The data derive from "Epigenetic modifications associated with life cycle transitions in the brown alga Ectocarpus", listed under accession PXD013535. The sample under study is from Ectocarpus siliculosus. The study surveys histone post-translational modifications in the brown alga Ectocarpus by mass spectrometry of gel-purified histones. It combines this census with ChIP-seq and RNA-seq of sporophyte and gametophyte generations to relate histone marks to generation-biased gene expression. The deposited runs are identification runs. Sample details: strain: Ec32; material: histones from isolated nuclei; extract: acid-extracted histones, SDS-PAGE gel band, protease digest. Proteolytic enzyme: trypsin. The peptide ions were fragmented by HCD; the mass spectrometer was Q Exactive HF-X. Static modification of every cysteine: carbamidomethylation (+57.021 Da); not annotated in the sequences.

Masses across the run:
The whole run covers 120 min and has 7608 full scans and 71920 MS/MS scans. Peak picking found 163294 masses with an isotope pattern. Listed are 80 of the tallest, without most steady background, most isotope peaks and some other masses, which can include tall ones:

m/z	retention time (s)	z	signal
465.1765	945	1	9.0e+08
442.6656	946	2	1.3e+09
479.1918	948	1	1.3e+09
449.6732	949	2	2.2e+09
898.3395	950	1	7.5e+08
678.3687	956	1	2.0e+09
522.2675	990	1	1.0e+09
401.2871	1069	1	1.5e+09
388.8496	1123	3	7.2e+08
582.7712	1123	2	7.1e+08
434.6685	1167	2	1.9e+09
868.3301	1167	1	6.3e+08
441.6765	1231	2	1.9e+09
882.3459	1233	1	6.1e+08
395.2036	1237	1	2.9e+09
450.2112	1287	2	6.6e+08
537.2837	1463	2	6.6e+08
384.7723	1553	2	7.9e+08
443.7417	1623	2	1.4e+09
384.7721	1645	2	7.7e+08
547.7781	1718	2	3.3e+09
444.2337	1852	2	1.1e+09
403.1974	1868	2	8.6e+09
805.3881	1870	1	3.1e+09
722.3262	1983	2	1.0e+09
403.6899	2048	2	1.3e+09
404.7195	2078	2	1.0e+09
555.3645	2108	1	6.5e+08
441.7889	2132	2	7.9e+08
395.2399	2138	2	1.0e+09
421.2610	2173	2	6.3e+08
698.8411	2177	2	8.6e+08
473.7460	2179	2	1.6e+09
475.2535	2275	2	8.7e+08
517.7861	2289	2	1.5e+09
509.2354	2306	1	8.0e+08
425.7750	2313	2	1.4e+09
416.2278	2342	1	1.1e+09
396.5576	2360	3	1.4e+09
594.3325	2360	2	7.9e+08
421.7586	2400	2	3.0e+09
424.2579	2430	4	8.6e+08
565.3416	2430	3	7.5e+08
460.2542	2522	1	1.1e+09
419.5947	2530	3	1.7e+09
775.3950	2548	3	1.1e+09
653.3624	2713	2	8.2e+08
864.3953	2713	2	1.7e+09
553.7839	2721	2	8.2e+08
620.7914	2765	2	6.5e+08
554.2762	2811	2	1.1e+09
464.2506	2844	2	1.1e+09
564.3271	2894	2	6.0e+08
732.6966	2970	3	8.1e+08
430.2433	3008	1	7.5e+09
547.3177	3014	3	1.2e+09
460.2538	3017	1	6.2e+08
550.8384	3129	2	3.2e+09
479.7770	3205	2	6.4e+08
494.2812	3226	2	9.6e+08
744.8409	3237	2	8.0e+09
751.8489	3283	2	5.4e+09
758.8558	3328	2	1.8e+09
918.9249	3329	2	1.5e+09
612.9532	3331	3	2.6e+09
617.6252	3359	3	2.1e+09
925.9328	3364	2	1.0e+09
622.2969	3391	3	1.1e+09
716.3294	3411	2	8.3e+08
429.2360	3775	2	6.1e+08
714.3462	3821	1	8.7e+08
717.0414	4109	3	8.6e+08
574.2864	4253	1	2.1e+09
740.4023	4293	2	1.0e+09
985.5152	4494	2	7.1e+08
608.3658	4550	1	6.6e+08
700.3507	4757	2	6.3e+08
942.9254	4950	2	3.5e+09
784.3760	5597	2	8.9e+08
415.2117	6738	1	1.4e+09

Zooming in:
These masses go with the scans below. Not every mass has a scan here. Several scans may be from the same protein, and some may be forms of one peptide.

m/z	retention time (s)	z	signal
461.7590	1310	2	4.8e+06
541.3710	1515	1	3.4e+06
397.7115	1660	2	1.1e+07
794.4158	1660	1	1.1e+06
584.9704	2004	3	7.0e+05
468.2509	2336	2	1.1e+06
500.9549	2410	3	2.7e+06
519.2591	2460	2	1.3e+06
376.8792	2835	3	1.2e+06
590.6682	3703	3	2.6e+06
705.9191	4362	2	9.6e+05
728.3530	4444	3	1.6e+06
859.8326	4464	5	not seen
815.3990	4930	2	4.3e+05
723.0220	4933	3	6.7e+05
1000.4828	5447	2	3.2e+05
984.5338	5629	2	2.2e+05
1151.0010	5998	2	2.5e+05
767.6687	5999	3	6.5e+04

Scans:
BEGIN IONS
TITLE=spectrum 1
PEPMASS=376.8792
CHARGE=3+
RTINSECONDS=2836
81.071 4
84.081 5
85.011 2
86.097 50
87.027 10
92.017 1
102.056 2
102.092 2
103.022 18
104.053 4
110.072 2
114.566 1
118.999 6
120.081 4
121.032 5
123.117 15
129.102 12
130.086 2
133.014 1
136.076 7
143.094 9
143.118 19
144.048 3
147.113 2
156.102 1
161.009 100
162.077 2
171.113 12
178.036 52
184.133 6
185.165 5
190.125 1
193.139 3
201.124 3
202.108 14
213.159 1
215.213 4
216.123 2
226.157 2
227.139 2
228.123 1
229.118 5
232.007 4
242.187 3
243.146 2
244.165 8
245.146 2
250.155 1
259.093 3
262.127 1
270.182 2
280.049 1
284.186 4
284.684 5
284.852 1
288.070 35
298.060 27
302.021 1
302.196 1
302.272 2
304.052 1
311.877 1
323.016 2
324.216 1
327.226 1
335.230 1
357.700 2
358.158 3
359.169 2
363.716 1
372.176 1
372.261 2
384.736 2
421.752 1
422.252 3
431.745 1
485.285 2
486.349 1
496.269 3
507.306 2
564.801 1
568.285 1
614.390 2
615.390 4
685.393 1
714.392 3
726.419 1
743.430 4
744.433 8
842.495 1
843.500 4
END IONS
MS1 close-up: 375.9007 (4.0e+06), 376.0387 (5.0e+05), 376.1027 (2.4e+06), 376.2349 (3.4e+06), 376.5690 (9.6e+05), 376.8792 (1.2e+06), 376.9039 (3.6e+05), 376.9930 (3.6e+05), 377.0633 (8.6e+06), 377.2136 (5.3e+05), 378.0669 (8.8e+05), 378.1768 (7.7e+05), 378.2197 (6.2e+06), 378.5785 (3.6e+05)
ID: not identified

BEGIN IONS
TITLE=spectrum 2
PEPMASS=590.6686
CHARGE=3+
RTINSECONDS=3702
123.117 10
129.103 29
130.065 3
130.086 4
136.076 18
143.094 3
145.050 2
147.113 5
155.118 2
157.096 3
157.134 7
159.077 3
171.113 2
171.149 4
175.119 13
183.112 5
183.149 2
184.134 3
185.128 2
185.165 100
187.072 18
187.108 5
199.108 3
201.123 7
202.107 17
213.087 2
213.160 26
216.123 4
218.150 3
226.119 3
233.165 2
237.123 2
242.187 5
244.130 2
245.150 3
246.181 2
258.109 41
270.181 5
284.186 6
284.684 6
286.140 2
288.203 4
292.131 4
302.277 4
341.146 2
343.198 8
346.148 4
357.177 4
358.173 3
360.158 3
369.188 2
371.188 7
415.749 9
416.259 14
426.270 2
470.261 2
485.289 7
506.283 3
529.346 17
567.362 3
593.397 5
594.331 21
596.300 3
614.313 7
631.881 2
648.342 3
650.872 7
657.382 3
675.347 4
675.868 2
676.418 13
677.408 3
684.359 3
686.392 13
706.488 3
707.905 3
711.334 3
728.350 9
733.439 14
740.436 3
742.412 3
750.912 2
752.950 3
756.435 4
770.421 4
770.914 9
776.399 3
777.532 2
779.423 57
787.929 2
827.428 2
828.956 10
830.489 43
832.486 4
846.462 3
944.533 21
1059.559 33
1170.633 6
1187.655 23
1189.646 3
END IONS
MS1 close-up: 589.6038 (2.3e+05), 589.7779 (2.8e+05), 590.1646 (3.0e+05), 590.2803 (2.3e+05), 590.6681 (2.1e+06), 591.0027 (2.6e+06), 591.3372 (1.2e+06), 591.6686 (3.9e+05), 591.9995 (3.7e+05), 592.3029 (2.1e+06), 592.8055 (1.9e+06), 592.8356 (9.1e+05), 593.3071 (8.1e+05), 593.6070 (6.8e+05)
ID: LVGEAIKDNPGFIQLR
Match confidence: high, 99%
Alternative assignments: none in contention
From: Prohibitin (Phb2, D7G0Y3)
Interpreted peaks: 129.103: internal VG-CO, 157.096: internal VG, 157.134: internal AI-CO, 159.077: internal GE-CO, 175.119: y1, 185.128: internal AI, 185.165: a2, 187.072: internal GE, 213.160: b2, 242.187: a3, 244.130: internal KD, 258.109: internal GEA, 270.181: b3, 286.140: internal VGE, 288.203: y2, 357.177: internal VGEA, 358.173: internal KDN, 415.749: y7++, 416.259: y3, 470.261: b5, 529.346: y4, 594.331: y10++, 650.872: y11++, 676.418: y5, 686.392: y12++, 733.439: y6, 750.912: y13++, 770.421: y14-H2O++, 770.914: y14-NH3++, 779.423: y14++, 828.956: y15++, 830.489: y7, 944.533: y8, 1059.559: y9, 1170.633: y10-NH3, 1187.655: y10

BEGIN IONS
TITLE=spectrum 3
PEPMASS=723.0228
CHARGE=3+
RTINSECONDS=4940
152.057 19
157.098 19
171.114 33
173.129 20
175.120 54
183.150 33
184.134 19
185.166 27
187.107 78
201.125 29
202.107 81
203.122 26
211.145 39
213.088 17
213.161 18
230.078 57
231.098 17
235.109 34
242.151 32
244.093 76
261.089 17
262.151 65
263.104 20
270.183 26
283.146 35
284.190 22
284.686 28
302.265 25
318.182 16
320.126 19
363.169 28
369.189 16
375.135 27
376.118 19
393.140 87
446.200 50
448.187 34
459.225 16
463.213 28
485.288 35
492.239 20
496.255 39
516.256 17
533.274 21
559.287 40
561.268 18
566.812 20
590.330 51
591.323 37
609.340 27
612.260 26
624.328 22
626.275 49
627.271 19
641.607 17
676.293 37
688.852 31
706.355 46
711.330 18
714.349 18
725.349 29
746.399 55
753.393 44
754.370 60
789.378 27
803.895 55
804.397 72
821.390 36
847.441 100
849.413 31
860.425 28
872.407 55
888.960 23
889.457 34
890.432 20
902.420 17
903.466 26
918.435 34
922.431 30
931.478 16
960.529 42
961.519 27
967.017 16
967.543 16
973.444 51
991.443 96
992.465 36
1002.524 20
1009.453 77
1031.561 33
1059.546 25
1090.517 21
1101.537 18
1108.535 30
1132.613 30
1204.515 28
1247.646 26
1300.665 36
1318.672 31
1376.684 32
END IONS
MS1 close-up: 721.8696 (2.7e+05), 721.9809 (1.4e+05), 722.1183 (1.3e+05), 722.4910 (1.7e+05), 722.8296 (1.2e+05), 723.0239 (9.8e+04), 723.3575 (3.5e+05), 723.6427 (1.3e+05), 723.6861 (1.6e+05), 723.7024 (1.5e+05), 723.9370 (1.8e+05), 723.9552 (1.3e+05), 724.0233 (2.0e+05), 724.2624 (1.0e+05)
ID: AGDFGIVMEDTAITHLSFSR
Match confidence: high, 99%
Alternative assignments: none in contention
From: Prohibitin (Phb2, D7G0Y3)
Interpreted peaks: 175.120: y1, 244.093: b3, 262.151: y2, 270.183: internal GIV, 318.182: internal FGI, 320.126: internal GDF, 376.118: internal MED, 448.187: b5, 496.255: y4, 533.274: a6, 561.268: b6, 566.812: y10++, 591.323: y5-H2O, 609.340: y5, 624.328: y11++, 688.852: y12++, 746.399: y6, 754.370: y13++, 803.895: y14++, 804.397: y14++ isotope, 847.441: y7, 860.425: y15++, 888.960: y16++, 889.457: y16++ isotope, 902.420: b9-H2O, 960.529: y8, 1031.561: y9, 1132.613: y10, 1247.646: y11, 1376.684: y12

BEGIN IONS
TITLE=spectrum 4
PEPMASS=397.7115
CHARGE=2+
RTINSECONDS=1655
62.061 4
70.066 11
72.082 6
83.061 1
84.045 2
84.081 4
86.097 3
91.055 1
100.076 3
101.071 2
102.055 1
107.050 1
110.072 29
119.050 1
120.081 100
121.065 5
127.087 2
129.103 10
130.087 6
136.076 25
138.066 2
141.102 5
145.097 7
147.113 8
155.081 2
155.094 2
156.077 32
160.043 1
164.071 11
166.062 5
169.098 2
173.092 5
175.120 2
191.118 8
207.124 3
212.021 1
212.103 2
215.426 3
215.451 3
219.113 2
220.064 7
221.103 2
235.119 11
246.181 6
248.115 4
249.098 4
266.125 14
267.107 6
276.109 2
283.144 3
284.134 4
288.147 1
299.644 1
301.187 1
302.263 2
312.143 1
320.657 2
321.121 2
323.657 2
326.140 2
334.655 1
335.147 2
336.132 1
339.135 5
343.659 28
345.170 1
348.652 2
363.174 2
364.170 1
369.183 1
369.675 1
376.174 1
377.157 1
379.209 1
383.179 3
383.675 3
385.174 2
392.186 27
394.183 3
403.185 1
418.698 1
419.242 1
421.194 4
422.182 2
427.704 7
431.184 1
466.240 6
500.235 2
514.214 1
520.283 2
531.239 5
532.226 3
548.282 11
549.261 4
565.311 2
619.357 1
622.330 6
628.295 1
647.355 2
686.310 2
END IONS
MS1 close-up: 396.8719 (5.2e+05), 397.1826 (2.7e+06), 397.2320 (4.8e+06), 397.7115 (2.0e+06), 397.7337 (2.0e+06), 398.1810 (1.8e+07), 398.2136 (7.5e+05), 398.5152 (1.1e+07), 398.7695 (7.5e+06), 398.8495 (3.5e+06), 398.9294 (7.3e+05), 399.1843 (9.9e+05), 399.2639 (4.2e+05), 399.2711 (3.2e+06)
ID: ATGVSGFR
Match confidence: high, 98%
Alternative assignments: none in contention
From: 50S ribosomal protein L34 (rpl34, D1J780)
Interpreted peaks: 72.082: imm(V), 120.081: imm(F), 145.097: a2, 155.081: b2-H2O, 173.092: b2, 175.120: y1, 212.103: b3-H2O, 379.209: y3, 466.240: y4, 548.282: y5-NH3, 565.311: y5, 622.330: y6

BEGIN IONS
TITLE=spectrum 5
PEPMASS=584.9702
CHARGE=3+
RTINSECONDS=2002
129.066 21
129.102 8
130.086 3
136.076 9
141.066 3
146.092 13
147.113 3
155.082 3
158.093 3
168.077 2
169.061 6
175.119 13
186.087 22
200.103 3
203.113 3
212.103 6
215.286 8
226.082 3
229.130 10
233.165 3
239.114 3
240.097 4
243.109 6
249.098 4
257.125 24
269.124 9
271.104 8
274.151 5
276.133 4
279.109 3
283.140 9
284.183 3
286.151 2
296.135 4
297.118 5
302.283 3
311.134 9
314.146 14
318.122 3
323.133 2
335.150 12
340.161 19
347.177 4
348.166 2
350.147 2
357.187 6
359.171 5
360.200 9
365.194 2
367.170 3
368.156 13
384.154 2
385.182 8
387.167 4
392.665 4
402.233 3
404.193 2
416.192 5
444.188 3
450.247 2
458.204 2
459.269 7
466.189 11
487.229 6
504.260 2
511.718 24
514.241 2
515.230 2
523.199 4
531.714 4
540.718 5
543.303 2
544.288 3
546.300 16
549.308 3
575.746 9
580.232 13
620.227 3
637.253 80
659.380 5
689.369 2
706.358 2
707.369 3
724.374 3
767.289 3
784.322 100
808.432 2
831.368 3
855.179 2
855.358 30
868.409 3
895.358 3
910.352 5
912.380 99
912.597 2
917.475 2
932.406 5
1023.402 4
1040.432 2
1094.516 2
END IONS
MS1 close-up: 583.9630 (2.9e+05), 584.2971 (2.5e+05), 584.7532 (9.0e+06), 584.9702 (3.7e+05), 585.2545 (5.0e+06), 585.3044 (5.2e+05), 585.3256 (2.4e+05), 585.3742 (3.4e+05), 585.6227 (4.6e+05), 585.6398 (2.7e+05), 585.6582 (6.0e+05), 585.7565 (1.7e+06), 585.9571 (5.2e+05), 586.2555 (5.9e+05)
ID: LQHAVSAEGSNLSVGQR
Match confidence: fairly high, 90%
Alternative assignments: none in contention
From: Uncharacterized protein (Esi_0040_0029, D7G0B6)
Interpreted peaks: 158.093: y1-NH3, 175.119: y1, 286.151: y2-NH3, 360.200: y3, 450.247: b4, 459.269: y4, 546.300: y5, 549.308: b5, 659.380: y6, 689.369: b7-H2O, 917.475: y9, 1094.516: b11
Probably co-isolated: AGQGAFGNMCR [z=2] - 129.066: b2, 257.125: b3, 314.146: b4, 335.150: y2, 385.182: b5, 466.189: y3, 580.232: y4, 637.253: y5, 784.322: y6, 855.358: y7, 912.380: y8

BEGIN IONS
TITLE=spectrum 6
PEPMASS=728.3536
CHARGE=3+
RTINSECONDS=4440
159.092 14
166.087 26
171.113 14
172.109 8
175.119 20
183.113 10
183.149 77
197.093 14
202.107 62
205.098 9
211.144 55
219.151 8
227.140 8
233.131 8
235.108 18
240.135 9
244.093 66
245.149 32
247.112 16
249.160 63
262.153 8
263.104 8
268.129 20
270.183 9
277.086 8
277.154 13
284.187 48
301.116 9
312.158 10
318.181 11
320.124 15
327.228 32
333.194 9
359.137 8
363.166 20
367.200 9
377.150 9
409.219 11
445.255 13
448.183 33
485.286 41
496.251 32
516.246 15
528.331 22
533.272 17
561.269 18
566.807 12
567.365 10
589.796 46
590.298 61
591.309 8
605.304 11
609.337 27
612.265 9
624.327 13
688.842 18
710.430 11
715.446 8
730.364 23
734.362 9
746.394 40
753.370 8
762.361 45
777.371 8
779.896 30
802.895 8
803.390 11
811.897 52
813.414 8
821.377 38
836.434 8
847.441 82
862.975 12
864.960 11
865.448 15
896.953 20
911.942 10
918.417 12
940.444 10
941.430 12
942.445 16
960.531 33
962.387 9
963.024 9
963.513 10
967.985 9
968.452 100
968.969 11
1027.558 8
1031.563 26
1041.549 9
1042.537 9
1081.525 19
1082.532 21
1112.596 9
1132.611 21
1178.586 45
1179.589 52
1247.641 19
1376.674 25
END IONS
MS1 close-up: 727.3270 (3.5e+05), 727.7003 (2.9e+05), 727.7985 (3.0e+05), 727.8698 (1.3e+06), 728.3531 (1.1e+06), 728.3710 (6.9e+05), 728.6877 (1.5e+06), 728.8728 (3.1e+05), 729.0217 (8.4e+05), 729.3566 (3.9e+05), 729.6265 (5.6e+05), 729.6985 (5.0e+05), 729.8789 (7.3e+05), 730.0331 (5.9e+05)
Relative to scan 3, this peptide measures about 15.99 Da heavier. The peaks in common include that scan's y8, y9, y10, y10++, y11, y11++, y12 and y12++. Moved by the same mass, divided by the ion's charge: that scan's y13++ to 762.361, y14++ to 811.897, y16++ to 896.953.
ID: AGDFGIVM[Oxidation]EDTAITHLSFSR
Match confidence: high, 99%
Alternative assignments: none in contention
From: Prohibitin (Phb2, D7G0Y3)
Interpreted peaks: 175.119: y1, 244.093: b3, 262.153: y2, 270.183: internal GIV, 318.181: internal FGI, 320.124: internal GDF, 409.219: y3, 448.183: b5, 496.251: y4, 533.272: a6, 561.269: b6, 566.807: y10++, 609.337: y5, 624.327: y11++, 688.842: y12++, 730.364: y13-CH4SO++, 746.394: y6, 762.361: y13++, 779.896: y14-CH4SO++, 802.895: y14-H2O++, 803.390: y14-NH3++, 811.897: y14++, 847.441: y7, 896.953: y16++, 960.531: y8, 1031.563: y9, 1132.611: y10, 1247.641: y11, 1376.674: y12
Probably co-isolated: YIPLFSENASWK [z=2] - 277.154: b2, 333.194: y2, 605.304: y5, 821.377: y7, 968.452: y8, 1081.525: y9, 1178.586: y10

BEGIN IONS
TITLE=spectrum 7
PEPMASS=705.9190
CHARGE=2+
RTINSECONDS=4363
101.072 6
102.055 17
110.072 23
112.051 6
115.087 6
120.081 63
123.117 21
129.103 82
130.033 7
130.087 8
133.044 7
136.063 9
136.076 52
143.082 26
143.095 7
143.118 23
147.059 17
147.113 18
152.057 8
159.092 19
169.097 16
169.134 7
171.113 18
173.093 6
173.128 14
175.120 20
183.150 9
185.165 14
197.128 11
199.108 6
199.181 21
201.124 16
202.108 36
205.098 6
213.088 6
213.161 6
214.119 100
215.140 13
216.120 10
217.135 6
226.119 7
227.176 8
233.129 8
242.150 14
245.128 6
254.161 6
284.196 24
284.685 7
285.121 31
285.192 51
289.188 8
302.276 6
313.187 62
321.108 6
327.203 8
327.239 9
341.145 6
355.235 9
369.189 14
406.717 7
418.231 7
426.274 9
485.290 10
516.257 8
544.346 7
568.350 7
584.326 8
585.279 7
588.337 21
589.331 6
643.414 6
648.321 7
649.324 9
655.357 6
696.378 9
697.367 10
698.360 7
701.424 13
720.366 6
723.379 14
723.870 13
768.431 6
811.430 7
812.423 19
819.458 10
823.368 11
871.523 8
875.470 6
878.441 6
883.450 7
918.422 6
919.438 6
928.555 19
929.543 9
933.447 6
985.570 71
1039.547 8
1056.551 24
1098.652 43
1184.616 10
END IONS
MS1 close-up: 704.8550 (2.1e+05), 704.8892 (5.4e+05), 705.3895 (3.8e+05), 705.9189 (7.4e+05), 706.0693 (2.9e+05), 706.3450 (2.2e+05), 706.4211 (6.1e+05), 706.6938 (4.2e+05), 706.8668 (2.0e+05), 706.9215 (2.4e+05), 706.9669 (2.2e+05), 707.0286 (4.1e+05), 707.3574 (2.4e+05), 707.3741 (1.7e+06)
ID: AAAVIGGGLLGLEAAK
Match confidence: high, 99%
Alternative assignments: none in contention
From: Nitrite reductase [NAD(P)H] (Esi_0249_0028, D7FTB4)
Interpreted peaks: 102.055: imm(E), 115.087: a2, 129.103: y1-H2O, 130.087: y1-NH3, 143.082: b2, 147.113: y1, 201.124: y2-NH3, 214.119: b3, 242.150: internal AAV, 284.196: internal AVI, 285.192: a4, 289.188: y3, 313.187: b4, 327.203: internal VIGG, 355.235: internal AAVI, 418.231: y4, 426.274: b5, 588.337: y6, 701.424: y7, 871.523: y9, 928.555: y10, 985.570: y11, 1098.652: y12

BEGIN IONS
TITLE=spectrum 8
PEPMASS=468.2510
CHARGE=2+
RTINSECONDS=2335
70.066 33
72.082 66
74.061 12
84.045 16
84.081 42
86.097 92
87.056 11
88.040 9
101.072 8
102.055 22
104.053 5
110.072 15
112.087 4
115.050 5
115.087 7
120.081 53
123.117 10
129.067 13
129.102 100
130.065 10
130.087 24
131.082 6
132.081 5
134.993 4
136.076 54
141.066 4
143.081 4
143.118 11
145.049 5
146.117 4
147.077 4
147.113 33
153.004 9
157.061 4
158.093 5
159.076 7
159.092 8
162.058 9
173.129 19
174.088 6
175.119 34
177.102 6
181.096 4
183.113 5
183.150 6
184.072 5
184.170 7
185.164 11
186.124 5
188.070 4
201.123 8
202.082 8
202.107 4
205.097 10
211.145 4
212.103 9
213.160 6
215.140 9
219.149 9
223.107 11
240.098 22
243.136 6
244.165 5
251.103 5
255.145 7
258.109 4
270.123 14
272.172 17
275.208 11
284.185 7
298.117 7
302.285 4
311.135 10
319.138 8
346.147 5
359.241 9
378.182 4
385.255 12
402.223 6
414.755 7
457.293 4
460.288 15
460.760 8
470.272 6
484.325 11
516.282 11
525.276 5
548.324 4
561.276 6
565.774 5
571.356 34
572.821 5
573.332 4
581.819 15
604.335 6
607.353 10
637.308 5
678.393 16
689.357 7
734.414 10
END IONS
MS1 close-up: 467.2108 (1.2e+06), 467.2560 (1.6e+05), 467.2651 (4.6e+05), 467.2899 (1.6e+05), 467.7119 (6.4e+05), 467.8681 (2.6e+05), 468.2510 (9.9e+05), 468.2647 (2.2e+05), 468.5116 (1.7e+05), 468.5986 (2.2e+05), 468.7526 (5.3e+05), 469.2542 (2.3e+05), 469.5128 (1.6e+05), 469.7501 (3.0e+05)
ID: GGSYSVIPR
Match confidence: fairly high, 95%
Alternative assignments: none in contention
From: Nitrite reductase [NAD(P)H] (Esi_0249_0028, D7FTB4)
Interpreted peaks: 70.066: imm(P), 72.082: imm(V), 86.097: imm(L/I), 87.056: a2, 112.087: imm(R-NH3), 115.050: b2, 136.076: imm(Y), 158.093: y1-NH3, 174.088: a3, 175.119: y1, 184.072: b3-H2O, 202.082: b3, 255.145: y2-NH3, 272.172: y2, 385.255: y3, 402.223: y7-H2O++, 484.325: y4, 571.356: y5, 734.414: y6

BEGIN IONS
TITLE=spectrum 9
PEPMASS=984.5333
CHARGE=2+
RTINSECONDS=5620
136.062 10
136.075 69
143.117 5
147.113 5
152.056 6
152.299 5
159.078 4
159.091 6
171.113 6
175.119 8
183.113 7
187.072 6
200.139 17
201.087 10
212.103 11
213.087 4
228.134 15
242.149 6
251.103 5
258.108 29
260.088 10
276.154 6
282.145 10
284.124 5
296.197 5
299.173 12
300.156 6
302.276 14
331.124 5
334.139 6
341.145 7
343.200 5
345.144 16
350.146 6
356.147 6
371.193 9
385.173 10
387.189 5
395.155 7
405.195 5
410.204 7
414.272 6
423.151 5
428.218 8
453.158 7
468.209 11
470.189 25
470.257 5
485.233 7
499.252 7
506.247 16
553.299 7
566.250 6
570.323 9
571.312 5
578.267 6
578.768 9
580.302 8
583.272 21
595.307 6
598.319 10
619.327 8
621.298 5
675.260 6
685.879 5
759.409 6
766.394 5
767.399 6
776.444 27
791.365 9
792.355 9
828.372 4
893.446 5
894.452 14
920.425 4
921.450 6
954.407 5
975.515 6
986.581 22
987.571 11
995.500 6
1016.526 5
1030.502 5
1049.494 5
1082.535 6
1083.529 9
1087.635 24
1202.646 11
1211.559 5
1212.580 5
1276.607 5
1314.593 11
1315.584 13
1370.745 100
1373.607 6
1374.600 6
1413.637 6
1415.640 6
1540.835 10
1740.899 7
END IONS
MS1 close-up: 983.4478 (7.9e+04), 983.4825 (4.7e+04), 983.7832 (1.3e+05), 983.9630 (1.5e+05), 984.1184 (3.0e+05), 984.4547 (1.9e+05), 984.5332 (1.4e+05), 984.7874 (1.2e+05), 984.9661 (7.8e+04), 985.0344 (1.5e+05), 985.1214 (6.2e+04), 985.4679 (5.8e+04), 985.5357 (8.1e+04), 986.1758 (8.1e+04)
ID: QVAEGLPADTPLPPFFLR
Match confidence: high, 99%
Alternative assignments: none in contention
From: oligopeptidase A (Prd1, D8LIZ2)
Interpreted peaks: 175.119: y1, 200.139: a2, 228.134: b2, 258.108: internal AEG, 282.145: b3-NH3, 284.124: internal PAD, 299.173: b3, 300.156: internal VAE, 371.193: internal AEGL, 385.173: internal PADT, 410.204: b4-H2O, 428.218: b4, 468.209: b5-NH3, 485.233: b5, 570.323: a6, 580.302: b6-H2O, 595.307: internal PADTPL, 598.319: b6, 685.879: y12++, 759.409: y6-NH3, 776.444: y6, 975.515: parent-H2O++, 986.581: y8, 1087.635: y9, 1202.646: y10, 1370.745: y12, 1540.835: y14, 1740.899: y16

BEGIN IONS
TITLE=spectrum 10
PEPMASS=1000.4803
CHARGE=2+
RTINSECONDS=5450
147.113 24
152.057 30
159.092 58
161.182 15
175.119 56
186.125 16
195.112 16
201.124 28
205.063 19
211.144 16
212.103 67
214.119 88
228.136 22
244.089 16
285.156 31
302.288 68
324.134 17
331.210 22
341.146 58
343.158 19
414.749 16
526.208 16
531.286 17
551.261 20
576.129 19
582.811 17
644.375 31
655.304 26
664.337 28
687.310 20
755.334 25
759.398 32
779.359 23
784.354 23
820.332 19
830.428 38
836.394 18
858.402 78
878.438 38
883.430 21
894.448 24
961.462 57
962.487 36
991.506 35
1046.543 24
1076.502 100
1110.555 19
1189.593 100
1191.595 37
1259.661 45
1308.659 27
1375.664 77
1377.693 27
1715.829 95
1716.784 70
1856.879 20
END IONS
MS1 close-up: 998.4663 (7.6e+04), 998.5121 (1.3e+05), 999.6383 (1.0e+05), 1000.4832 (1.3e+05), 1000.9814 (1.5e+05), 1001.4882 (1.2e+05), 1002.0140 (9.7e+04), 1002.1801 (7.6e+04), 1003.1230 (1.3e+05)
ID: GGVAPNEWLDMADLAEGVR
Match confidence: high, 99%
Alternative assignments: none in contention
From: Uncharacterized protein (Esi_0636_0002, D7G5D7)
Interpreted peaks: 159.092: imm(W), 175.119: y1, 186.125: a3, 212.103: internal PN, 214.119: b3, 228.136: internal GVA, 285.156: b4, 331.210: y3, 341.146: internal PNE, 531.286: y5, 644.375: y6, 755.334: internal PNEWLD, 759.398: y7, 830.428: y8, 858.402: y15++, 961.462: y9, 1076.502: y10, 1189.593: y11, 1375.664: y12, 1715.829: y15

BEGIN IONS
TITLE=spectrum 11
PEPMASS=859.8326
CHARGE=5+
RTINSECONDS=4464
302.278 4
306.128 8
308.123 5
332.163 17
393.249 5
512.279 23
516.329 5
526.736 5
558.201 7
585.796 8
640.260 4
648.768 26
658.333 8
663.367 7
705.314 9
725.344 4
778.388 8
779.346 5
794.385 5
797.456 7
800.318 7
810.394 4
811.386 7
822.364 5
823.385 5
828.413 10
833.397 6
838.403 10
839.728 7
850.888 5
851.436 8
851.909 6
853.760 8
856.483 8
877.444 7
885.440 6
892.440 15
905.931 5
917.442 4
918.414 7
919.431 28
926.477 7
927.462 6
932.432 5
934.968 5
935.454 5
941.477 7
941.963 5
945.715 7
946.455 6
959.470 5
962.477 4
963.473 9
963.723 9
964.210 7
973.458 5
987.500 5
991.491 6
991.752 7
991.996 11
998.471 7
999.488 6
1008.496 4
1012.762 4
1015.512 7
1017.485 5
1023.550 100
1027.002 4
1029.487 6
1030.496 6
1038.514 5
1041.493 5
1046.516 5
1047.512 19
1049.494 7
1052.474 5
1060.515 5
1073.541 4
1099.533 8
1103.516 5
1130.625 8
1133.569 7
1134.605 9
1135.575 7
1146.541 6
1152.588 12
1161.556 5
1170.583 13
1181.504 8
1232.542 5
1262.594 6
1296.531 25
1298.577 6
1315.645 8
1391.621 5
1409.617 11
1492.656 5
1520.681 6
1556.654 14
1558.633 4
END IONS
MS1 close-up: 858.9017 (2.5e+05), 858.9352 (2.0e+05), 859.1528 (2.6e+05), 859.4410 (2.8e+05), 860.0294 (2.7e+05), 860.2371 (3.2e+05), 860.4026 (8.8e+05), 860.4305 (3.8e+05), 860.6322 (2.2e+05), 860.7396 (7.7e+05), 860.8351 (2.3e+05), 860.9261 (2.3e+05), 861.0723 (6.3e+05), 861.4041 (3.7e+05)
ID: not identified
A peptide near this m/z would explain some peaks: RVFIM[Oxidation]DNCEDLM[Oxidation]PEYLQFVK [z=3] - 393.249: y3, 516.329: b4, 663.367: b5, 778.388: b6, 797.456: y6, 892.440: b7, 1023.550: y8, 1170.583: y9, 1181.504: b9, 1296.531: b10, 1409.617: b11, 1556.654: b12

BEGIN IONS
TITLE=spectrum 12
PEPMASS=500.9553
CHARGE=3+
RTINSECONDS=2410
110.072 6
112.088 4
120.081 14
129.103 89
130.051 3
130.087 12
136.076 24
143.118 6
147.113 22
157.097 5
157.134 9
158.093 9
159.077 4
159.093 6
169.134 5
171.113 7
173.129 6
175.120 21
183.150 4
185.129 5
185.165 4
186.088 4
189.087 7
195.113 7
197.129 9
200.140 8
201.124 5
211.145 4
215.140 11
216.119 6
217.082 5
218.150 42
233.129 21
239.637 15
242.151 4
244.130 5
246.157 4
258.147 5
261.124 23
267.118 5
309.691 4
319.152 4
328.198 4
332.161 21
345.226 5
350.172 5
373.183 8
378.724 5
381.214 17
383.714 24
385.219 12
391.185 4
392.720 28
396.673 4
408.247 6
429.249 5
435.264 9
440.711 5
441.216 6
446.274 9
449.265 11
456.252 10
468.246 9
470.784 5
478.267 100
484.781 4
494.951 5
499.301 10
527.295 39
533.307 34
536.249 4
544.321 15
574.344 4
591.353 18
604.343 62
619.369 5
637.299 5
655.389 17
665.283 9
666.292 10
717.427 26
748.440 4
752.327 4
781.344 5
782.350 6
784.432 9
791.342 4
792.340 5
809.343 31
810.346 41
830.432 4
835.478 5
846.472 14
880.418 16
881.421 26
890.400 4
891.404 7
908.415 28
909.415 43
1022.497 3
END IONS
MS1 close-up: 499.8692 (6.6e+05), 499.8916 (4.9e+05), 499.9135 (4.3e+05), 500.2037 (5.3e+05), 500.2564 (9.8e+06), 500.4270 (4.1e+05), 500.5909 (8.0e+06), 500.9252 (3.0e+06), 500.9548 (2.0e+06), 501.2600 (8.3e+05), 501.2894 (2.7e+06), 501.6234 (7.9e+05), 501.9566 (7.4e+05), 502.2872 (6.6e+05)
ID: RIDAAKEIASTVAR
Match confidence: high, 99%
Alternative assignments: none in contention
From: Prohibitin (Phb2, D7G0Y3)
Interpreted peaks: 112.088: imm(R-NH3), 158.093: y1-NH3, 175.120: y1, 246.157: y2, 328.198: b6++, 345.226: y3, 383.714: b7-H2O++, 385.219: b3, 392.720: b7++, 429.249: y4-NH3, 446.274: y4, 449.265: b8++, 484.781: b9++, 494.951: parent-H2O+++, 499.301: a5, 527.295: b5, 533.307: y5, 604.343: y6, 655.389: b6, 717.427: y7, 784.432: b7, 846.472: y8
Probably co-isolated: SERYESGVIPYAK [z=3] - 147.113: y1, 217.082: b2, 218.150: y2, 373.183: b3, 381.214: y3, 478.267: y4, 536.249: b4, 591.353: y5, 752.327: b6, 809.343: b7, 908.415: b8

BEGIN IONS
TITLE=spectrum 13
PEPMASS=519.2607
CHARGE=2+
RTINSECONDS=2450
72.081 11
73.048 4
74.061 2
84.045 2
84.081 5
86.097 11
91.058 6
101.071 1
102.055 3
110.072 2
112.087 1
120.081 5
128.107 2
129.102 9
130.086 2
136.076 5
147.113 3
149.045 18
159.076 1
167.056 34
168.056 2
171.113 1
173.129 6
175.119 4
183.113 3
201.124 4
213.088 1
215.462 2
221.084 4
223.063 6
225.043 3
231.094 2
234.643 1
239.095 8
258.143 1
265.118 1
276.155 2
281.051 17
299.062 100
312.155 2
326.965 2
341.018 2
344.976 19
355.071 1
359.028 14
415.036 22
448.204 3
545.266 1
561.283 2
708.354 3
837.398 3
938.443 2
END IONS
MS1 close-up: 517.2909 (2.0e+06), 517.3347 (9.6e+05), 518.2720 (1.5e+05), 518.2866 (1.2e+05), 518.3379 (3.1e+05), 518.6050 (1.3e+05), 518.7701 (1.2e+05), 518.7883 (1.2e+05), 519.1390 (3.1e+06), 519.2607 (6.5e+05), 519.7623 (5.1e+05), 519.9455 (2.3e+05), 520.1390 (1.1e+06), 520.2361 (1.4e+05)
ID: VTEFLGDEK
Match confidence: high, 99%
Alternative assignments: none in contention
From: Nitrite reductase [NAD(P)H] (Esi_0249_0028, D7FTB4)
Interpreted peaks: 72.081: imm(V), 74.061: imm(T), 84.045: imm(E-H2O), 84.081: imm(K-NH3), 86.097: imm(L/I), 102.055: imm(E), 120.081: imm(F), 129.102: y1-H2O, 130.086: y1-NH3, 147.113: y1, 173.129: a2, 183.113: b2-H2O, 201.124: b2, 258.143: y2-H2O, 276.155: y2, 312.155: b3-H2O, 448.204: y4, 561.283: y5, 708.354: y6, 837.398: y7, 938.443: y8

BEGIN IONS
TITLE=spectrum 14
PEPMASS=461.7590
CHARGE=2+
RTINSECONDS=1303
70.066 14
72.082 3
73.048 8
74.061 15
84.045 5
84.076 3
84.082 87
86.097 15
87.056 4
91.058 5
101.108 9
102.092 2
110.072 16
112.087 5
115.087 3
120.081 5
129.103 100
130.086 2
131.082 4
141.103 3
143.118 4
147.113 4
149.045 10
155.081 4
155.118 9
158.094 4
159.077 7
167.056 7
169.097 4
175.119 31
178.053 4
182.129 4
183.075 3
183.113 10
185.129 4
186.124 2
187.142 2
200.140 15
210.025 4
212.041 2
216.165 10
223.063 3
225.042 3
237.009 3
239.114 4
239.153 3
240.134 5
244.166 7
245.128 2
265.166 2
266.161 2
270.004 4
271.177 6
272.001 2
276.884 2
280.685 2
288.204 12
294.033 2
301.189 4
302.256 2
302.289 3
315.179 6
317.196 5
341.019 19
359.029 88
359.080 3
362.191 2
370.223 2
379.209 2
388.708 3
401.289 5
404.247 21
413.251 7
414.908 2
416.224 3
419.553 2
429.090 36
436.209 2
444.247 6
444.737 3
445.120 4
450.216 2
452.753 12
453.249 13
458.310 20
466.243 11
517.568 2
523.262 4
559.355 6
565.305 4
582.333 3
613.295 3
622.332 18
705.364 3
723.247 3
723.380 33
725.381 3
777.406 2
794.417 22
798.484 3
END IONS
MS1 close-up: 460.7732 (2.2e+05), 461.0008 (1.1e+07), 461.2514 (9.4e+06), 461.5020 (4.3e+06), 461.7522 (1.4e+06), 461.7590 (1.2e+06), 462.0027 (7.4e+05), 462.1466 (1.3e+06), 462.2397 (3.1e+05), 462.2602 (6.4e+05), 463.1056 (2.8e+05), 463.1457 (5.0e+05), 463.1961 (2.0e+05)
Compared with scan 4, the neutral mass is about 128.10 Da heavier. Shared peaks include scan 4's y1, y3, y4, y5 and y6. Shifted by that mass: that scan's b2 to 301.189 (b3 here).
ID: KATGVSGFR
Match confidence: high, 99%
Alternative assignments: none in contention
From: 50S ribosomal protein L34 (rpl34, D1J780)
Interpreted peaks: 72.082: imm(V), 74.061: imm(T), 84.082: imm(K-NH3), 101.108: a1, 112.087: imm(R-NH3), 120.081: imm(F), 158.094: y1-NH3, 175.119: y1, 182.129: b2-H2O, 183.113: b2-NH3, 200.140: b2, 301.189: b3, 362.191: y7++, 379.209: y3, 388.708: y8-H2O++, 452.753: parent-H2O++, 453.249: parent-NH3++, 466.243: y4, 565.305: y5, 622.332: y6, 705.364: y7-H2O, 723.380: y7, 794.417: y8
Probably co-isolated: RGTM[Oxidation]TNTHKPAATGIIR [z=4] - 288.204: y2, 315.179: b3, 401.289: y3, 458.310: y4, 559.355: y5, 798.484: y8

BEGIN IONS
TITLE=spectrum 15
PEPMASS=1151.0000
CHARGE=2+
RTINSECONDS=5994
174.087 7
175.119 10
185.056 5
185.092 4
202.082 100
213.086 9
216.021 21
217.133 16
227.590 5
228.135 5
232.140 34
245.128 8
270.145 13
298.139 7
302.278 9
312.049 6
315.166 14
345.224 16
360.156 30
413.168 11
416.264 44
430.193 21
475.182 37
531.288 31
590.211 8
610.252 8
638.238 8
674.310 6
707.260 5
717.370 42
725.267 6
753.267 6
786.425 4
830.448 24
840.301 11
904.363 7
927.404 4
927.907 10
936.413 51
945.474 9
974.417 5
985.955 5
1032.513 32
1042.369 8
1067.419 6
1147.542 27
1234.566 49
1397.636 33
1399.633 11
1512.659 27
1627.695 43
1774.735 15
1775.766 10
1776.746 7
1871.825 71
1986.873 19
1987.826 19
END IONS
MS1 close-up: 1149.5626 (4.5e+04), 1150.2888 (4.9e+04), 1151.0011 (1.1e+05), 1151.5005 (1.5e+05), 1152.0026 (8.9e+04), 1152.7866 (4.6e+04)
ID: SNIDPFDDYSDSDIWDALGR
Match confidence: high, 99%
Alternative assignments: none in contention
From: Uncharacterized protein (Esi_0040_0029, D7G0B6)
Interpreted peaks: 174.087: a2, 175.119: y1, 185.056: b2-NH3, 185.092: internal DP-CO, 202.082: b2, 213.086: internal DP, 217.133: internal PF-CO, 228.135: internal NI, 232.140: y2, 245.128: internal PF, 298.139: b3-NH3, 315.166: b3, 345.224: y3, 360.156: internal DPF, 413.168: b4-NH3, 416.264: y4, 430.193: b4, 475.182: internal DPFD, 531.288: y5, 674.310: b6, 717.370: y6, 830.448: y7, 904.363: b8, 927.404: y16-H2O++, 927.907: y16-NH3++, 936.413: y16++, 945.474: y8, 1032.513: y9, 1067.419: b9, 1147.542: y10, 1234.566: y11, 1397.636: y12, 1512.659: y13, 1627.695: y14, 1774.735: y15, 1871.825: y16, 1986.873: y17

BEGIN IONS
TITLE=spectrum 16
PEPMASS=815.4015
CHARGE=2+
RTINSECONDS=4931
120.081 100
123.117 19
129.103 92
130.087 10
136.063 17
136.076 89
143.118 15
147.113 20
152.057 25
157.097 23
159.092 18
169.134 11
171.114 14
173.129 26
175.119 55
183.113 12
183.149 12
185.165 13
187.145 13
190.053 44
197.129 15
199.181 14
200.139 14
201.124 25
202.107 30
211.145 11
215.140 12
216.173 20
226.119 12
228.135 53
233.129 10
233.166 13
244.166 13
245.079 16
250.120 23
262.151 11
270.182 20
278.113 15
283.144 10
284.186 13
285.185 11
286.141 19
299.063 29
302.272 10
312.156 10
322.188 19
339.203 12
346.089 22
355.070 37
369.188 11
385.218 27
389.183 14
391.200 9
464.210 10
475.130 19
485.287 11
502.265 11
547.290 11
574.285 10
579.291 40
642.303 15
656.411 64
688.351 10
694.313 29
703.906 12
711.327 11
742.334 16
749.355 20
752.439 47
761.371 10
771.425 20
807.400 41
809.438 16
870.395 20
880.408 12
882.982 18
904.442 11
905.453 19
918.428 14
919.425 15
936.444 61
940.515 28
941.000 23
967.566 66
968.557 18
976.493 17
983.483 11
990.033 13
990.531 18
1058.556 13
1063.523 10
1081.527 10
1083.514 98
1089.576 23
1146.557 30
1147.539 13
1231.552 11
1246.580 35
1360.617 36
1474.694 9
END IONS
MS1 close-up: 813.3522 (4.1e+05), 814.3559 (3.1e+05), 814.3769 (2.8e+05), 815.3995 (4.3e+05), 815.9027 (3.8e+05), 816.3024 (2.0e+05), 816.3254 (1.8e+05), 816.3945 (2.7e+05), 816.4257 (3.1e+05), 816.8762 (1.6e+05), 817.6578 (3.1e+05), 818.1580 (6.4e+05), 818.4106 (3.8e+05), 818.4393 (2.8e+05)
ID: GVINYFELDQEFR
Match confidence: high, 99%
Alternative assignments: none in contention
From: Thioredoxin-like protein (Esi_0347_0031, D7FYM6)
Interpreted peaks: 120.081: imm(F), 129.103: a2, 136.076: imm(Y), 157.097: b2, 175.119: y1, 270.182: b3, 322.188: y2, 391.200: internal INY, 547.290: b5, 579.291: y4, 694.313: y5, 807.400: y6, 918.428: y7-H2O, 919.425: y7-NH3, 936.444: y7, 1083.514: y8, 1246.580: y9, 1360.617: y10

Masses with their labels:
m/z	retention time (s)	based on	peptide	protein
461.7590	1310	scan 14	KATGVSGFR	rpl34
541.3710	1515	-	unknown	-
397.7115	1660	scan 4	ATGVSGFR	rpl34
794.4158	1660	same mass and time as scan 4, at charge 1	ATGVSGFR	rpl34
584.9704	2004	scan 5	LQHAVSAEGSNLSVGQR	Uncharacterized protein (D7G0B6)
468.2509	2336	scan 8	GGSYSVIPR	Nitrite reductase [NAD(P)H] (D7FTB4)
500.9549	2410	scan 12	RIDAAKEIASTVAR	Phb2
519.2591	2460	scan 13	VTEFLGDEK	Nitrite reductase [NAD(P)H] (D7FTB4)
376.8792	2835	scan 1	unknown	-
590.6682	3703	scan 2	LVGEAIKDNPGFIQLR	Phb2
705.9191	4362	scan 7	AAAVIGGGLLGLEAAK	Nitrite reductase [NAD(P)H] (D7FTB4)
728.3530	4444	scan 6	AGDFGIVM[Oxidation]EDTAITHLSFSR	Phb2
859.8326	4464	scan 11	unknown	-
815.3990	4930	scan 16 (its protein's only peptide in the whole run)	GVINYFELDQEFR	Thioredoxin-like protein (D7FYM6) (rests on one peptide)
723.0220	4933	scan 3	AGDFGIVMEDTAITHLSFSR	Phb2
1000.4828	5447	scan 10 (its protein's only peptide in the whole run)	GGVAPNEWLDMADLAEGVR	Uncharacterized protein (D7G5D7) (rests on one peptide)
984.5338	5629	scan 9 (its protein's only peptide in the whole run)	QVAEGLPADTPLPPFFLR	Prd1 (rests on one peptide)
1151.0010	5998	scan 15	SNIDPFDDYSDSDIWDALGR	Uncharacterized protein (D7G0B6)
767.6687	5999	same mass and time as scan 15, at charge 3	SNIDPFDDYSDSDIWDALGR	Uncharacterized protein (D7G0B6)

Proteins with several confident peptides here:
- Scans 2, 3, 6 and 12: 3 peptides of Prohibitin (Phb2, D7G0Y3). These scans cover residues 208-227 and 273-302 of its 340 residues.
- Scans 4 and 14: 2 peptides of 50S ribosomal protein L34 (rpl34, D1J780). These scans cover residues 12-20 of its 45 residues.
- Scans 5 and 15: 2 peptides of Uncharacterized protein (Esi_0040_0029, D7G0B6). These scans cover residues 1334-1353 and 1367-1383 of its 1511 residues.
- Scans 7, 8 and 13: 3 peptides of Nitrite reductase [NAD(P)H] (Esi_0249_0028, D7FTB4). These scans cover residues 163-178, 226-234 and 581-589 of its 1035 residues.